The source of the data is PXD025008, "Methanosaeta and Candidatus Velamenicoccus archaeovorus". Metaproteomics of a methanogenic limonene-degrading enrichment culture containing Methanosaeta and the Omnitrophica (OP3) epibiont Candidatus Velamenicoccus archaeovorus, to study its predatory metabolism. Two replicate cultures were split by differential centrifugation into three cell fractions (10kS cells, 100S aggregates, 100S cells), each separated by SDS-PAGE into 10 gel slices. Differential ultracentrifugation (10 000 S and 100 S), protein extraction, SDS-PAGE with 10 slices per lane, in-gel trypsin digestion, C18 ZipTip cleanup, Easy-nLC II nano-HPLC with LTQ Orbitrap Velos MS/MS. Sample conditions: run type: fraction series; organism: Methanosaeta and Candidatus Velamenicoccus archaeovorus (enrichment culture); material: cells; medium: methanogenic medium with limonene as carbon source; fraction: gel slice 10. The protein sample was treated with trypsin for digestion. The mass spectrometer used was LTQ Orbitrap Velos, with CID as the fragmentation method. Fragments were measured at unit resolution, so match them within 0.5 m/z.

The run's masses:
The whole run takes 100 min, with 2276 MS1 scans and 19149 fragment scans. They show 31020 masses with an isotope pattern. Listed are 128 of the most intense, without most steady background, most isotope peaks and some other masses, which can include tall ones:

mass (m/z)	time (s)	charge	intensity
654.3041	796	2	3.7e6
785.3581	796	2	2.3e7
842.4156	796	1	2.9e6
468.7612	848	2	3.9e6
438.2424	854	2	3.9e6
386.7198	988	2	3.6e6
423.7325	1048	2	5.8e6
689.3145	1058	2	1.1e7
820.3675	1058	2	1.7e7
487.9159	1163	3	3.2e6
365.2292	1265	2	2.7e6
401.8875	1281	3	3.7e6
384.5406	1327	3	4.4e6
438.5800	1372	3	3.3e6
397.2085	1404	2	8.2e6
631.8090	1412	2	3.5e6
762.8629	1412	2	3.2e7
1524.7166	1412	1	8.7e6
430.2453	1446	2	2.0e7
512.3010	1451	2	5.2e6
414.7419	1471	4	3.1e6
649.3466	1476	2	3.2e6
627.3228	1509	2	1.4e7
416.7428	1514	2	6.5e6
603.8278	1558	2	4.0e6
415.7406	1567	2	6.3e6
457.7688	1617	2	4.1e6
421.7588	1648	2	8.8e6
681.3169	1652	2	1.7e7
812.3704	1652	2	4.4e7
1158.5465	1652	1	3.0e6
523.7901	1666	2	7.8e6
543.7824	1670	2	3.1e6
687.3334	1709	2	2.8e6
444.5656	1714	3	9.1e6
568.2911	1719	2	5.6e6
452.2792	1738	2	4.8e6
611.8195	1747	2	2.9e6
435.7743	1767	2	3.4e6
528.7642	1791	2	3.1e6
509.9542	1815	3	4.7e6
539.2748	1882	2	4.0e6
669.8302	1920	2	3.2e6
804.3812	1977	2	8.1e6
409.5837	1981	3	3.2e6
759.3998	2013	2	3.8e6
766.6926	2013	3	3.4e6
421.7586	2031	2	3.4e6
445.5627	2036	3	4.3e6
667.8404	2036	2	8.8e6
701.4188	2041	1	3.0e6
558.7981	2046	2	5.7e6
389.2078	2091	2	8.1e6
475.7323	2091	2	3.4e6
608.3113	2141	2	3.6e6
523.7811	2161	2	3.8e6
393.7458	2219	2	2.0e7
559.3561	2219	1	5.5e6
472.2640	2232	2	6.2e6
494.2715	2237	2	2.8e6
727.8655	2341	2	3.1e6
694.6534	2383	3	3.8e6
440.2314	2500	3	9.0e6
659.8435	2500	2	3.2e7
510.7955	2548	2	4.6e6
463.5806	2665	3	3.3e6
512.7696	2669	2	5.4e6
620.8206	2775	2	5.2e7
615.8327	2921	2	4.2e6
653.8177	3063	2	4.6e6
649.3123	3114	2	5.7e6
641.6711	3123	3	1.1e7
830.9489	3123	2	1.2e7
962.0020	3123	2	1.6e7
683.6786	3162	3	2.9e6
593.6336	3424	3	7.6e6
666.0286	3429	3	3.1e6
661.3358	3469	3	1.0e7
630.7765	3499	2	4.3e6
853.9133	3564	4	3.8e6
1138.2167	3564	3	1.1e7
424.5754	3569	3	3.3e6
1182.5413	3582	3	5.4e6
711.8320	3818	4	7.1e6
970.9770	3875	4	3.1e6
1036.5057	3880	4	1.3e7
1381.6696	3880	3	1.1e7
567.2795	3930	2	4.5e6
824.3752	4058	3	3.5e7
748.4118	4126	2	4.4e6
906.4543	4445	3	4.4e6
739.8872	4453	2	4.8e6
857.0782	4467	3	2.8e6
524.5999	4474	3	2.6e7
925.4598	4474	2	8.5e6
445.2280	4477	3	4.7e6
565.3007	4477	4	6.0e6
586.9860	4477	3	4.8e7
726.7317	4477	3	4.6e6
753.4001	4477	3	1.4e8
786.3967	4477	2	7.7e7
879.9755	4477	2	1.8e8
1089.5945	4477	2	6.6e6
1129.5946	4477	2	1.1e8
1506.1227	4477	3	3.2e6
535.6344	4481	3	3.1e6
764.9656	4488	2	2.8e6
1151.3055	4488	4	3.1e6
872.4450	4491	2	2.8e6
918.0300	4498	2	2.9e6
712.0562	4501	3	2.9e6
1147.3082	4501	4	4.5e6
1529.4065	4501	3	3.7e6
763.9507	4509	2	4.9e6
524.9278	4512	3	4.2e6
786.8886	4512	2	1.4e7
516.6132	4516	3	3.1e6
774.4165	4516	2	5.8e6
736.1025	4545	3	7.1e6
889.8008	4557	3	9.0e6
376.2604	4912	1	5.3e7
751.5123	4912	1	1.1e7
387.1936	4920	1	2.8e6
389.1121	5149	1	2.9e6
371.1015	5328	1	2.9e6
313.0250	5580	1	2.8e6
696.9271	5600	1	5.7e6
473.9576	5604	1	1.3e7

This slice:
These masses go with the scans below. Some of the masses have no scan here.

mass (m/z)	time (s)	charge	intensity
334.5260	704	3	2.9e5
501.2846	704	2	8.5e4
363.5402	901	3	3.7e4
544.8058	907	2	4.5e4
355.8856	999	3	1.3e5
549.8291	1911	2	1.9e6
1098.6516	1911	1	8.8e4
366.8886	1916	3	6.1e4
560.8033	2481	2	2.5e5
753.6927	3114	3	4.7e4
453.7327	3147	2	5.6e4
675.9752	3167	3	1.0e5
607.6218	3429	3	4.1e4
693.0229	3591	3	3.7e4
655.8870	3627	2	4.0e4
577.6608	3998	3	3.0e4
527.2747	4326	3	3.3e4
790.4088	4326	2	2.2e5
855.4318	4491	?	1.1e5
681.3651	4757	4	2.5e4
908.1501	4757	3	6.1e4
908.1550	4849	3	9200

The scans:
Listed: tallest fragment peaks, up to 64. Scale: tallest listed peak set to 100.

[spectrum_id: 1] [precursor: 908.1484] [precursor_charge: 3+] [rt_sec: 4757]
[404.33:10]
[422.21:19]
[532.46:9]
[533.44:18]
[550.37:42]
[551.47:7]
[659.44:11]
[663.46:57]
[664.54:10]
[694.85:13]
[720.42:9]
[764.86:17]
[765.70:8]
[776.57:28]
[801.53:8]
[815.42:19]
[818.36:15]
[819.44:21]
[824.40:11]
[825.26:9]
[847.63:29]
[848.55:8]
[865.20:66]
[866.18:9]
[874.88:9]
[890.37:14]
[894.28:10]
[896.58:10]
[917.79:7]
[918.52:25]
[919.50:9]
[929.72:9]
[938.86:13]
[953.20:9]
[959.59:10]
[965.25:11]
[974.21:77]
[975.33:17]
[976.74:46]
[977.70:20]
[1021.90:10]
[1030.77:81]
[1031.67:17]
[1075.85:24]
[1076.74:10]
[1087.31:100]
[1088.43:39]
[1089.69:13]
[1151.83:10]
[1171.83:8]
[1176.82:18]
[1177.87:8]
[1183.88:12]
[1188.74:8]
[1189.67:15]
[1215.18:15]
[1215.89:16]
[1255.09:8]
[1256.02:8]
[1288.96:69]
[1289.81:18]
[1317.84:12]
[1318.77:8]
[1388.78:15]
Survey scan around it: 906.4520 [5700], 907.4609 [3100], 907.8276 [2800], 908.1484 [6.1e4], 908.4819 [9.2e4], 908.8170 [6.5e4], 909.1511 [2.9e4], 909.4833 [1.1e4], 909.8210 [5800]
Possible peptides:
* VN(deam)AASEFVVGLTGAASATVEALIQQFK, 85%
Fragment matches:
b23^2	1087.31
b22^2	1030.77
b21^2	974.21
b26^2	1288.96
b19-H2O^2	865.20
y5	663.46
y8	976.74
y4	550.37
y7	847.63
y6	776.57
b9	918.52
y21^2 or y9	1075.85
b8	819.44
y8+i	977.70
y3	422.21
y10	1176.82
b12	1189.67
b15	1388.78
b25^2	1215.18
y16^2	818.36
b20^2	938.86
b14 or y12-NH3	1317.84
y23^2	1183.88
b18^2	824.40
b14^2	659.44
b21-H2O^2	965.25
y8-NH3	959.59
y5+i	664.54
y3-H2O	404.33
b20-H2O^2	929.72
y17^2	874.88
b7	720.42
b9+i	919.50
b8-H2O	801.53
y10+i	1177.87
y7+i	848.55
y25^2	1255.09
b12-H2O	1171.83
y4+i	551.47

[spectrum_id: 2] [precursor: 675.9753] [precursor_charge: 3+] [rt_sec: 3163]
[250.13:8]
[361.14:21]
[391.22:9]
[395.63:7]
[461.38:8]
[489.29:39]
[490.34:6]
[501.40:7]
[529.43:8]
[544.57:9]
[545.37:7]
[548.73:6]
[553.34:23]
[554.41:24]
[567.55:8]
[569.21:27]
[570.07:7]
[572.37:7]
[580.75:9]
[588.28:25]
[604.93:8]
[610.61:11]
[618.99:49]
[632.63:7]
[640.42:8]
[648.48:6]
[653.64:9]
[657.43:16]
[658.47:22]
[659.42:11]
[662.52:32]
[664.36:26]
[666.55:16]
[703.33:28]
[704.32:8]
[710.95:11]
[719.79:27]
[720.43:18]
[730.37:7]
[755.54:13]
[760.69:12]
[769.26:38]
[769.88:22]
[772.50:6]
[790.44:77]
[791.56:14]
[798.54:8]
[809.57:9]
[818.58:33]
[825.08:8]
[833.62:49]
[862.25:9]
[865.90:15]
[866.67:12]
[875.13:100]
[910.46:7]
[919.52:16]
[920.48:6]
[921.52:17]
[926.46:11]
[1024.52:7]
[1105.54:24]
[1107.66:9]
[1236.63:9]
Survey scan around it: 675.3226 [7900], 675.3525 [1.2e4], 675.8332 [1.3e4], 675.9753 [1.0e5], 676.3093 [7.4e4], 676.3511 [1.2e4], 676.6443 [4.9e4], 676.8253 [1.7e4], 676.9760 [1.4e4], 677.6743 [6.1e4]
Possible peptides:
* NYIVHYEWMSDVQGER, 99%
Fragment matches:
y14^2	875.13
y7 or b6	790.44
b13^2	833.62
y10^2 or b9^2	618.99
y4	489.29
b12^2 or y12^2	769.26
y13^2	818.58
b10^2	662.52
y6	703.33
b11^2	719.79
y5	588.28
b8	1105.54
y9^2	554.41
b8^2	553.34
y3	361.14
y8	921.52
b7	919.52
y14-H2O^2	865.90
b11-H2O^2	710.95
b15^2	926.46
b9 or y10	1236.63
b14^2	862.25
b3	391.22
y9	1107.66
y13-H2O^2	809.57
a2	250.13
y6+i	704.32
y8^2	461.38
b4	490.34
b7+i	920.48

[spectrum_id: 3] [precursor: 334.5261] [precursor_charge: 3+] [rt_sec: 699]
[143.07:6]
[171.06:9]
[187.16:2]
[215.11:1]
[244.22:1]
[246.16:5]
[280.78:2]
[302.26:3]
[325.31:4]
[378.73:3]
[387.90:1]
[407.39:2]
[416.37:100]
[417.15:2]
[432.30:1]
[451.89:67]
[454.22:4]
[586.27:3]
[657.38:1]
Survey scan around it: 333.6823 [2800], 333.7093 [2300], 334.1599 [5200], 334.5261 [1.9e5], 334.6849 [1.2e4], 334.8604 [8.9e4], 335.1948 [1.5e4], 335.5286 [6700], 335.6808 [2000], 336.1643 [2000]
Possible peptides:
* VAGVDKGEVK, 99%
Fragment matches:
y8^2	416.37
y9^2	451.89
b2	171.06
a2	143.07
y2	246.16

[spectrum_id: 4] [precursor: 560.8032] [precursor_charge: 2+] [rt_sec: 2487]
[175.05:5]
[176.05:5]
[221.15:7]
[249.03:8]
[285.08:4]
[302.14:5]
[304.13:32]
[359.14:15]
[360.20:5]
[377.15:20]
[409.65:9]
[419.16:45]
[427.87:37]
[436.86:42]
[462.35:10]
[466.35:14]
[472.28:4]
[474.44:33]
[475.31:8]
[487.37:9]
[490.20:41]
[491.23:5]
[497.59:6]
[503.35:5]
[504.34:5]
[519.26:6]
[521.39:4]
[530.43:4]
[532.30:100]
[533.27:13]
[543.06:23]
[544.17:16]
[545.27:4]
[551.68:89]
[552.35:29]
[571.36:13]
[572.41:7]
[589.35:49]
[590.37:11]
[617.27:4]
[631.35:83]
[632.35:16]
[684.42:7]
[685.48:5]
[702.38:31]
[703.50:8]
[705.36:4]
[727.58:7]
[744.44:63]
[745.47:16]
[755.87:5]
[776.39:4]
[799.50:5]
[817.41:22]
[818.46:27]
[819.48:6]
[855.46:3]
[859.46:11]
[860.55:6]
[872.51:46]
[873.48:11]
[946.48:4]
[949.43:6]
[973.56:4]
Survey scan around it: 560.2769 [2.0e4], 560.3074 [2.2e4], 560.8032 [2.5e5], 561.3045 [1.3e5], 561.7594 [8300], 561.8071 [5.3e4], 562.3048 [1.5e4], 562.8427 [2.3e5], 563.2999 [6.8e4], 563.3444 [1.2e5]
Possible peptides:
* FTQLVLDER, 99%
Fragment matches:
y4	532.30
p-H2O^2	551.68
y5	631.35
y6	744.44
b5	589.35
y7	872.51
y3	419.16
y7^2	436.86
b4	490.20
y2	304.13
b6	702.38
b7	817.41
b3	377.15
y5+i	632.35
y6+i	745.47
b3-H2O	359.14
y4+i	533.27
b5-H2O	571.36
b5+i	590.37
y7+i	873.48
y8^2	487.37
b6+i	703.50
b2	249.03
a2	221.15
b6-H2O	684.42
b4+i	491.23
b7-H2O	799.50
y1	175.05
y8	973.56
b4-H2O	472.28
b8	946.48
y7-NH3	855.46

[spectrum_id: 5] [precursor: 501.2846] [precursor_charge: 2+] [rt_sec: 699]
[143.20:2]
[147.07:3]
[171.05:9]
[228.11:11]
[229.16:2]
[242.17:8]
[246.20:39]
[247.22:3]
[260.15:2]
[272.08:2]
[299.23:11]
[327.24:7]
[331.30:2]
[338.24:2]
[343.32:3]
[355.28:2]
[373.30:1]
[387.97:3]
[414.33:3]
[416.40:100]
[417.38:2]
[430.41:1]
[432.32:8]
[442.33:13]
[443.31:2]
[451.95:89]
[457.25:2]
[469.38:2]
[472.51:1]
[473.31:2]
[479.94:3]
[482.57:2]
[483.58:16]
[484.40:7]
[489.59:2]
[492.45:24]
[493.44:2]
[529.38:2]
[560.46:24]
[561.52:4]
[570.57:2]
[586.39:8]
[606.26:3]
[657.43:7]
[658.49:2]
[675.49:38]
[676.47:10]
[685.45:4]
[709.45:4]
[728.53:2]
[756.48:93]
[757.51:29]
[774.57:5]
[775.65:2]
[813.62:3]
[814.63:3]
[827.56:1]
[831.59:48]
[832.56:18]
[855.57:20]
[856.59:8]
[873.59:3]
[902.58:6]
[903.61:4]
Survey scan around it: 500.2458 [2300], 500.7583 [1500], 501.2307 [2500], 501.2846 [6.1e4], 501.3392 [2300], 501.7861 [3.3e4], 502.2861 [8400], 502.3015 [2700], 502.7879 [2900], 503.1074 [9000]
Same neutral mass as scan 3, in a different charge state and at about the same time. Recurring here: that scan's b2, y2, y8^2 and y9^2.
Possible peptides:
* VAGVDKGEVK, 99%
Fragment matches:
y8^2	416.40
b8	756.48
y9^2	451.95
y8	831.59
y2	246.20
y6	675.49
p-H2O^2	492.45
y5	560.46
b9	855.57
y8+i	832.56
b5	442.33
b3	228.11
a4	299.23
y6+i	676.47
b2	171.05
b9+i	856.59
y4	432.32
b4	327.24
y6-H2O	657.43
y9	902.58
y7	774.57
y5+i	561.52
y9+i	903.61
y1	147.07
y8-H2O	813.62
y7^2	387.97
y6^2	338.24
y7+i	775.65
b5+i	443.31

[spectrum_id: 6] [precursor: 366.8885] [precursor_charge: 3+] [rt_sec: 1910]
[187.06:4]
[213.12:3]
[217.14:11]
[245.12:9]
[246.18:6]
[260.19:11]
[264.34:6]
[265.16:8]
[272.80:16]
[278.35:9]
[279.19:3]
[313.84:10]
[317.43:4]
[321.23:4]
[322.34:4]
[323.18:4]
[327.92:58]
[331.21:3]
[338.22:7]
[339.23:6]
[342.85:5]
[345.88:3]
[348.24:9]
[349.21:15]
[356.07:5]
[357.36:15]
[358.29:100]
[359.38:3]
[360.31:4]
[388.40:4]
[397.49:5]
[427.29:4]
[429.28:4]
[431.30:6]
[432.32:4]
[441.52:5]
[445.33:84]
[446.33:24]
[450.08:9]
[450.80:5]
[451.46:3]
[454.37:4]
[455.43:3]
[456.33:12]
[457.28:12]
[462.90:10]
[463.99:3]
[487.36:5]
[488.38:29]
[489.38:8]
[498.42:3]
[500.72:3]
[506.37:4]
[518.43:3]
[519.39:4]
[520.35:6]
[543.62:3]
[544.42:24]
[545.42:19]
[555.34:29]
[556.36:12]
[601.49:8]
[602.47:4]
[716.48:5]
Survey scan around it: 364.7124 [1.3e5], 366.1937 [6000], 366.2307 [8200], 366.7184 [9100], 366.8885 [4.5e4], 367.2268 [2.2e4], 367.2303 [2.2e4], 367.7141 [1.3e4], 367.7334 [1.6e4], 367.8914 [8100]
Possible peptides:
* VVEQVVGAVAK, 99%
Fragment matches:
y5	445.33
b6^2	327.92
b5	555.34
y5+i	446.33
y6	544.42
y6^2	272.80
b4	456.33
b5+i	556.36
b5^2	278.35
y9^2	450.80
y7^2	322.34

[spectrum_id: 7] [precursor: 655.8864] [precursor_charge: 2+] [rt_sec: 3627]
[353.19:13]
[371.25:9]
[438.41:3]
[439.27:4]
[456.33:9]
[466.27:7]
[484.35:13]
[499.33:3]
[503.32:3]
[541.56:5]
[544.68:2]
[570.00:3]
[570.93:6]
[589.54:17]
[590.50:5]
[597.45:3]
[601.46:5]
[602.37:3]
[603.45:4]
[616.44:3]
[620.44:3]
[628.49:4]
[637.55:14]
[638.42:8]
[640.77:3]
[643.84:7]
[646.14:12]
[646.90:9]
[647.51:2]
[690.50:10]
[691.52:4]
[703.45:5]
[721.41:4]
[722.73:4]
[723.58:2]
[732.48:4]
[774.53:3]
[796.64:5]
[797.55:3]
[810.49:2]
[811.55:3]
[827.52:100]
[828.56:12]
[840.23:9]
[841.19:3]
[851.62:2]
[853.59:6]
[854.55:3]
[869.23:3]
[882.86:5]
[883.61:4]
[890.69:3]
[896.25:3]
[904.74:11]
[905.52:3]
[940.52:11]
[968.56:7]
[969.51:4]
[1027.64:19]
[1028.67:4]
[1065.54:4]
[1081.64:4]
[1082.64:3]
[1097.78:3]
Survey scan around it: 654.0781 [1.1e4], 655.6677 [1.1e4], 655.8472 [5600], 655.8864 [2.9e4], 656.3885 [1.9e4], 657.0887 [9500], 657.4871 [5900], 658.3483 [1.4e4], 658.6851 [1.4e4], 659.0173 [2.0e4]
Possible peptides:
* IGISLPENLLNK, 90%
Fragment matches:
y7	827.52
y9	1027.64
b5	484.35
b4-H2O	353.19
y7+i	828.56
y8	940.52
b4	371.25
a5	456.33
b5-H2O	466.27
y5	601.46
y9+i	1028.67
y7-NH3	810.49

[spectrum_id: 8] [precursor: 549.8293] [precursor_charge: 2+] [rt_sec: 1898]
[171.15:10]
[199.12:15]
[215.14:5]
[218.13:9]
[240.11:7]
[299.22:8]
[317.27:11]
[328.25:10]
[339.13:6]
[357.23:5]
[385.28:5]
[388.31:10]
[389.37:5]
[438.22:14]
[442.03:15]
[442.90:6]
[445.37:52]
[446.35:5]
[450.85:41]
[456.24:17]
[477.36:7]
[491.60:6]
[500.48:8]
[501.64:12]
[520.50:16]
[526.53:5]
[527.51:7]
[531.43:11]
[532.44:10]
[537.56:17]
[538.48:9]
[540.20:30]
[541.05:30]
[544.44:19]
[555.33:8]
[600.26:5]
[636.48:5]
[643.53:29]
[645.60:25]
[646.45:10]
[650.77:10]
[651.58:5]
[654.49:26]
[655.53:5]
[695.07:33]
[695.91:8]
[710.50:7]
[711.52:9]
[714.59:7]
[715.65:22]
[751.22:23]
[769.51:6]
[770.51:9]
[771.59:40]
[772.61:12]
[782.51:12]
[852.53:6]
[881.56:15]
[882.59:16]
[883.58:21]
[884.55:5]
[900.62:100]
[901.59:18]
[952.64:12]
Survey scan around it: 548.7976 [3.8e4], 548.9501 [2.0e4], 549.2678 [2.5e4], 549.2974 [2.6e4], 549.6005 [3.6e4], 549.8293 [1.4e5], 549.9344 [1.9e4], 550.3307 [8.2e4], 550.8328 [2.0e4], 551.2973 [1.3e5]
Same neutral mass as scan 6, at another charge and at about the same time. Shared peaks include scan 6's b4, b5, y5, y6 and y9^2.
Possible peptides:
* VVEQVVGAVAK, 99%
Fragment matches:
y9	900.62
y5	445.37
y9^2	450.85
y8	771.59
p-H2O^2	541.05
y7	643.53
b6	654.49
y9-NH3	883.58
y6	544.44
y9+i	901.59
b4	456.24
y9-H2O	882.59
b9	881.56
b2	199.12
y8+i	772.61
b8	782.51
b10	952.64
y3	317.27
a2	171.15
b3	328.25
y4	388.31
y2	218.13
b7	711.52
b5	555.33
y3-H2O	299.22
y10^2	500.48
y5+i	446.35
y9-NH3+i	884.55
b6-H2O	636.48
b6+i	655.53

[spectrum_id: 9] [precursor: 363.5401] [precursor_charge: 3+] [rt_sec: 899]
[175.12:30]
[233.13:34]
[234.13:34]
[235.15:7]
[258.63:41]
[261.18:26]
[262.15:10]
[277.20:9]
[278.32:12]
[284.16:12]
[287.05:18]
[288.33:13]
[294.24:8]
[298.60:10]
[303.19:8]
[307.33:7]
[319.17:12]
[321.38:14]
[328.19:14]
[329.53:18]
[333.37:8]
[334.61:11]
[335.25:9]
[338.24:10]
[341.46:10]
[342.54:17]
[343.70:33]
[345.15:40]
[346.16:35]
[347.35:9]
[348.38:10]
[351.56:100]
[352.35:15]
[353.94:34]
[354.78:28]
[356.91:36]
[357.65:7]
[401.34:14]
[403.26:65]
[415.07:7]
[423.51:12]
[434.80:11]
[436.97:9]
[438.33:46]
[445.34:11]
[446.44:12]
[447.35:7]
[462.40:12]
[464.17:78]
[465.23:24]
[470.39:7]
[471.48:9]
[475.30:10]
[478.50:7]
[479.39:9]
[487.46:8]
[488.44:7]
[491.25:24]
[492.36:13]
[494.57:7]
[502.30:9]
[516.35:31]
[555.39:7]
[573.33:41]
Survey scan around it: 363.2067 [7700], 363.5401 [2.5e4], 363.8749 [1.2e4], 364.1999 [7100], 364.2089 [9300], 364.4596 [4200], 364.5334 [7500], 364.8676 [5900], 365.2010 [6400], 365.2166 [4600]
Possible peptides:
* KTQSGAIDIR, 98%
Fragment matches:
y3	403.26
b6	573.33
b7^2	343.70
y4	516.35
y1	175.12
b8^2	401.34
y2	288.33
b4	445.34
b5	502.30
y5^2	294.24
b6-H2O	555.39

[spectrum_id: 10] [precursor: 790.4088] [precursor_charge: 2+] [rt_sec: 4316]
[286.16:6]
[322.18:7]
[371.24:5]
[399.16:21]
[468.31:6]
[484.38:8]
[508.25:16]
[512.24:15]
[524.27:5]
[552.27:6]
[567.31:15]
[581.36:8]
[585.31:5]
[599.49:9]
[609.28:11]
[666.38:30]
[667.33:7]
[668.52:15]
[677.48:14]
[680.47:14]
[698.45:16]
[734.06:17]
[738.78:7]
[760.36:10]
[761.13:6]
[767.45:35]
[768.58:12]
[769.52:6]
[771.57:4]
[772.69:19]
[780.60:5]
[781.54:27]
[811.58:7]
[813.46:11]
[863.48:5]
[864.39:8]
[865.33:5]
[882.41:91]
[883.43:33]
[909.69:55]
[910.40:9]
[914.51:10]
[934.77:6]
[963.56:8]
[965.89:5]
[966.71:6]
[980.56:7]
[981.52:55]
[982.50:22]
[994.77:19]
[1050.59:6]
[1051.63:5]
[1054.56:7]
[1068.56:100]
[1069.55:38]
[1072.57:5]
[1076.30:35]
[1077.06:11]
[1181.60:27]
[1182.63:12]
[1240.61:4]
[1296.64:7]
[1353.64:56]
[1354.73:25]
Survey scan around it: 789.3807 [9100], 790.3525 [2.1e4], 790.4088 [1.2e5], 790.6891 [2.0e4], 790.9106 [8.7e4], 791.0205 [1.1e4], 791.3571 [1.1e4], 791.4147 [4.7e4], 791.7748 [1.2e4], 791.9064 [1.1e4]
Possible peptides:
* LIGDLSVDTGTWFR, 99%
Fragment matches:
y9	1068.56
y7	882.41
y12	1353.64
y8	981.52
y9+i	1069.55
y6	767.45
y7+i	883.43
y5	666.38
p-H2O^2	781.54
y10	1181.60
y12+i	1354.73
y8+i	982.50
b4	399.16
y13^2	734.06
y3	508.25
b7	698.45
y12-H2O^2	668.52
b5	512.24
b7-H2O	680.47
y12^2	677.48
y6+i	768.58
y10+i	1182.63
y4	609.28
b8	813.46
b9	914.51
b6	599.49
b6-H2O	581.36
a5	484.38
y7-H2O	864.39
y8-H2O	963.56
y5+i	667.33
y11	1296.64
b11-H2O	1054.56
y2	322.18
y9-H2O	1050.59
y9-H2O+i	1051.63
b11	1072.57
a4	371.24
b12-H2O	1240.61

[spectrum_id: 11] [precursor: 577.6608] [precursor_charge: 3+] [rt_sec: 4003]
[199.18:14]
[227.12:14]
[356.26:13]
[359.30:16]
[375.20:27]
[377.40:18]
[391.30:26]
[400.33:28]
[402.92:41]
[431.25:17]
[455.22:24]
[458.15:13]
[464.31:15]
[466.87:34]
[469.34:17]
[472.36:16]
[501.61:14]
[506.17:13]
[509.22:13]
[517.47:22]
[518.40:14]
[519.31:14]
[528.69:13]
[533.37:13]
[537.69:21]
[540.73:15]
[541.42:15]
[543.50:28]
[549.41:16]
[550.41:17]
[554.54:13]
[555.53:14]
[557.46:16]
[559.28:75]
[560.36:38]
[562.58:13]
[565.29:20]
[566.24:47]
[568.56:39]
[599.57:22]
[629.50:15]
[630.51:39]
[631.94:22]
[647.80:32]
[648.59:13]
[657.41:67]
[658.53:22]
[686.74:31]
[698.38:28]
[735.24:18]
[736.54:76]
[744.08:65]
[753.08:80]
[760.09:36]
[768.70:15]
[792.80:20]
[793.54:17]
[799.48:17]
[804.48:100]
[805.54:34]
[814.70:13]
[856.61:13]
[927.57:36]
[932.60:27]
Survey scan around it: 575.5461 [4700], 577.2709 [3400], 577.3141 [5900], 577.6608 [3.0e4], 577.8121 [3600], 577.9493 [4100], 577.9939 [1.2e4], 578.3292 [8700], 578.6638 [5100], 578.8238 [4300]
Possible peptides:
* LIEINDTQFNALVLK, 99%
Fragment matches:
y7	804.48
y13^2	753.08
b13^2	736.54
y6	657.41
y7^2	402.92
b11^2	630.51
b8	927.57
y7+i	805.54
y8^2	466.87
b12^2	686.74
y5	543.50
b6	698.38
b7^2	400.33
y8	932.60
y11^2	631.94
y9^2	517.47
y6+i	658.53
b4	469.34
b7	799.48
y4	472.36
y3	359.30
b8^2	464.31
a2	199.18
b2	227.12
b3	356.26

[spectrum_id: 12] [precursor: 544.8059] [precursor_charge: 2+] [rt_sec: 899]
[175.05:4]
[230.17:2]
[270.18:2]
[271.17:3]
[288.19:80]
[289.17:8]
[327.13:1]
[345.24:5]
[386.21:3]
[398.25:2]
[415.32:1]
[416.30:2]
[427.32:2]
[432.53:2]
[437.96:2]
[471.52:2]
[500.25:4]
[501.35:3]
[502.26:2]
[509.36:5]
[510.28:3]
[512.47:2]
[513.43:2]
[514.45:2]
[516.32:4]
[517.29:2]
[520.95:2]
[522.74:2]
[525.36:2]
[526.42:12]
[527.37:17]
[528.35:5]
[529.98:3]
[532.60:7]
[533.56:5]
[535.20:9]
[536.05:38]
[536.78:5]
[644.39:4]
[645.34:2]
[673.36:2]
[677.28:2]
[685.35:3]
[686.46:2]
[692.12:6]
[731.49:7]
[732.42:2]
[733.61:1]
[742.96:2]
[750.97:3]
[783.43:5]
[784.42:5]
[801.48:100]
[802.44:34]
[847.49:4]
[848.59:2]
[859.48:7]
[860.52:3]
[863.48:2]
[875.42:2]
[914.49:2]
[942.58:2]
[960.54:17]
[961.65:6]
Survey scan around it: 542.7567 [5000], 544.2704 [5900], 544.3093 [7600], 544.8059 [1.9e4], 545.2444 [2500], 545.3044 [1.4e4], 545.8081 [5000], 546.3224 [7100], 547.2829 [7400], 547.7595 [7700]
The same neutral mass as scan 9, at another charge and at about the same time. Recurring here: that scan's y1, y2 and y4.
Possible peptides:
* KTQSGAIDIR, 99%
Fragment matches:
b8	801.48
y2	288.19
p-H2O^2	536.05
b8+i	802.44
y9	960.54
y8	859.48
y7	731.49
y9+i	961.65
b8-H2O	783.43
y1	175.05
y4	516.32
y6	644.39
y8+i	860.52
y2-NH3	271.17
y3-NH3	386.21
y7+i	732.42
y9-H2O	942.58
y6+i	645.34
b9	914.49

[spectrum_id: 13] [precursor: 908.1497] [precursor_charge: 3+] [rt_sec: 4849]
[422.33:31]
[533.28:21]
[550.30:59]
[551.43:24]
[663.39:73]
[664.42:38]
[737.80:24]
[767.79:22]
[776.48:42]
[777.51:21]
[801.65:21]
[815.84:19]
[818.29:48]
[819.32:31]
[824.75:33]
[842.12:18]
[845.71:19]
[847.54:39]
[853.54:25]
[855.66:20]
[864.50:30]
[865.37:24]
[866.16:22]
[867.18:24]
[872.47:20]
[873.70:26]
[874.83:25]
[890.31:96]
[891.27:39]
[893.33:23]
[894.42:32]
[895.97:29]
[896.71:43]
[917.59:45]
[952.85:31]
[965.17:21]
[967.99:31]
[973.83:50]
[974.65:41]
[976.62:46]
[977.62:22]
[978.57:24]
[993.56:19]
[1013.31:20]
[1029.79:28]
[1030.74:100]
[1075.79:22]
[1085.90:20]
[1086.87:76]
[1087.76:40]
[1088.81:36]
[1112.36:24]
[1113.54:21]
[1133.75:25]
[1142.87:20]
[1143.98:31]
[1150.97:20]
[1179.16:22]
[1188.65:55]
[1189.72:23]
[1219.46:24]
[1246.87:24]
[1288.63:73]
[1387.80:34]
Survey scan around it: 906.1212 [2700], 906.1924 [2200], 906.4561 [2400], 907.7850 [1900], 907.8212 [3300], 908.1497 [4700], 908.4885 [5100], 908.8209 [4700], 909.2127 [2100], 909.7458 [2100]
Possible peptides: unknown

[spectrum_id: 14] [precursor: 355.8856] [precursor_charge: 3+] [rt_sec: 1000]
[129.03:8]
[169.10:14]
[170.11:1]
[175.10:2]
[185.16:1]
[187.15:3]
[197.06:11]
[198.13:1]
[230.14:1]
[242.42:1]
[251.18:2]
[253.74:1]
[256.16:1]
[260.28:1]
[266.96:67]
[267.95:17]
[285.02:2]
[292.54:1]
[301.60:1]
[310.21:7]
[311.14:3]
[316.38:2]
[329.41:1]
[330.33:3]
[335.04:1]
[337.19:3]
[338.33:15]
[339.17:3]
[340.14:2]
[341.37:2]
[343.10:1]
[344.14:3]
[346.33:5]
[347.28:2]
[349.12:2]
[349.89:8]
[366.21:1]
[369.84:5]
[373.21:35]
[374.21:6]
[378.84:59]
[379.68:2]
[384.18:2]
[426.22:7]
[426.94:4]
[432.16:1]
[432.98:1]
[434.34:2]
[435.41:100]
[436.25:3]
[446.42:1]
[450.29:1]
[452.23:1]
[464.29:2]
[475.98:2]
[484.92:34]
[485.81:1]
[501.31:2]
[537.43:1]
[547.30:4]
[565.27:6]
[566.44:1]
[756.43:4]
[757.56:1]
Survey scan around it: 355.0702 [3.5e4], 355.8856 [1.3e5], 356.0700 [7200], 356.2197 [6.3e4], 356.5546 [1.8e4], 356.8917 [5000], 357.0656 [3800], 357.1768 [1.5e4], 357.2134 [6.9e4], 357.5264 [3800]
Possible peptides:
* PVIPGTKPTR, 99%
Fragment matches:
y8^2	435.41
y7^2	378.84
y3	373.21
y9^2	484.92
b7-H2O^2	338.33
a2	169.10
b2	197.06
b3	310.21
y3+i	374.21
b6	565.27
b6-H2O	547.30
y7	756.43
y3^2	187.15
y6^2	330.33
y1	175.10
b6+i	566.44
y7+i	757.56

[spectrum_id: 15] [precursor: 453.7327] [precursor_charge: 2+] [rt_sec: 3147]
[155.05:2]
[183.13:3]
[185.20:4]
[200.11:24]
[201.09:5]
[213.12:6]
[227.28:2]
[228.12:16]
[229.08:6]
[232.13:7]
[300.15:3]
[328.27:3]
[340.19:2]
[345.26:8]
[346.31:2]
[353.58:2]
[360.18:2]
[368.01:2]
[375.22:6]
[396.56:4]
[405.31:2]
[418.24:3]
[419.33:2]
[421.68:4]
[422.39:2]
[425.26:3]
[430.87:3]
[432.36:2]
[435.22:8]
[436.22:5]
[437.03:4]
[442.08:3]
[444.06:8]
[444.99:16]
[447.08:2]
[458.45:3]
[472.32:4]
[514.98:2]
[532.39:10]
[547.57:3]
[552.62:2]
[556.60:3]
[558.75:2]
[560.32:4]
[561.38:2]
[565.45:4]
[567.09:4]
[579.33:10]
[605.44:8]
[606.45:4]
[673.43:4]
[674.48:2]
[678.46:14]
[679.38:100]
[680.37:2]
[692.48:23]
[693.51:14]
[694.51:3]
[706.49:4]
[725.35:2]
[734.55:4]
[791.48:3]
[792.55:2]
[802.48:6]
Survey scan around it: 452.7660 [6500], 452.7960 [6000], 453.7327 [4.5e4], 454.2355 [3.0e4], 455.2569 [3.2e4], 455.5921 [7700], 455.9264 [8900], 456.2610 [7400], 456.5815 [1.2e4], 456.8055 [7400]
Possible peptides:
* NIFNWGR, 95%
Fragment matches:
y5	679.38
a2	200.11
b2	228.12
p-H2O^2	444.99
y4	532.39
y2	232.13
b3	375.22
b4-NH3	472.32
y3	418.24
y5+i	680.37

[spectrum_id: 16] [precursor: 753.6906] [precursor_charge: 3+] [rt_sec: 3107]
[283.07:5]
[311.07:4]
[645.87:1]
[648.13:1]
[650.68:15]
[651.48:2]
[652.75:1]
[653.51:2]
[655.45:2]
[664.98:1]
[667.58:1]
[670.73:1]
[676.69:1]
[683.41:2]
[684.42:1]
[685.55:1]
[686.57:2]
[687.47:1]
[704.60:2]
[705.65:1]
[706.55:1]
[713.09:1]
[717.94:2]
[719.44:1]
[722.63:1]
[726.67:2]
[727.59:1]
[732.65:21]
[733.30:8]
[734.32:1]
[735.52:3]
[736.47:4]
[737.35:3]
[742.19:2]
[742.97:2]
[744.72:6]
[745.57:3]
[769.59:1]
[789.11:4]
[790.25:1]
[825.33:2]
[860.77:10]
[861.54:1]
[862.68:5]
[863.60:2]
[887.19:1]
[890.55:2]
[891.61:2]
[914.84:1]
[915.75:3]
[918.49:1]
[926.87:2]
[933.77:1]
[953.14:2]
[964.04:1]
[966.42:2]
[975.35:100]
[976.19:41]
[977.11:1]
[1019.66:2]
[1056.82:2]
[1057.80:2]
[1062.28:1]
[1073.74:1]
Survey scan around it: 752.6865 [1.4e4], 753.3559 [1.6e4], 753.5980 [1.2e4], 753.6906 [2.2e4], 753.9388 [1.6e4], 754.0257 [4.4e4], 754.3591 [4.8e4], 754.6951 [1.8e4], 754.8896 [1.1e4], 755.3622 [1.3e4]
Possible peptides:
* M(ox)YPQFAATADKEGFPEIAEK, 90%
Fragment matches:
y18^2	975.35
y18^3	650.68
y14-H2O^2	744.72
y16^2	862.68
b2	311.07
b6-H2O	736.47
y15^2	789.11
y17^2	926.87
y19^2	1056.82
a5	655.45
y8	890.55
y6	686.57
y6+i	687.47

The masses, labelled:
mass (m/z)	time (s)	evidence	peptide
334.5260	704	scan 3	VAGVDKGEVK
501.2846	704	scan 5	VAGVDKGEVK
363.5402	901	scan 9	KTQSGAIDIR
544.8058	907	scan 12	KTQSGAIDIR
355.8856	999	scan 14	PVIPGTKPTR
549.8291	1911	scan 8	VVEQVVGAVAK
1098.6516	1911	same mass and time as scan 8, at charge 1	VVEQVVGAVAK
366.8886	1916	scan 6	VVEQVVGAVAK
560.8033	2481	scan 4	FTQLVLDER
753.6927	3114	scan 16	M(ox)YPQFAATADKEGFPEIAEK
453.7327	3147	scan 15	NIFNWGR
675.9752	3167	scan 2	NYIVHYEWMSDVQGER
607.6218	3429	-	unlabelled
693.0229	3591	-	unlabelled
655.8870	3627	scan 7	IGISLPENLLNK
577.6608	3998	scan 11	LIEINDTQFNALVLK
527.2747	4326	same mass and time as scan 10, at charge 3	LIGDLSVDTGTWFR
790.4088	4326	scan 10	LIGDLSVDTGTWFR
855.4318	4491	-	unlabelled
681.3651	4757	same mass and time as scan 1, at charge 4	VN(deam)AASEFVVGLTGAASATVEALIQQFK
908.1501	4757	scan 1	VN(deam)AASEFVVGLTGAASATVEALIQQFK
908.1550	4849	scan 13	unlabelled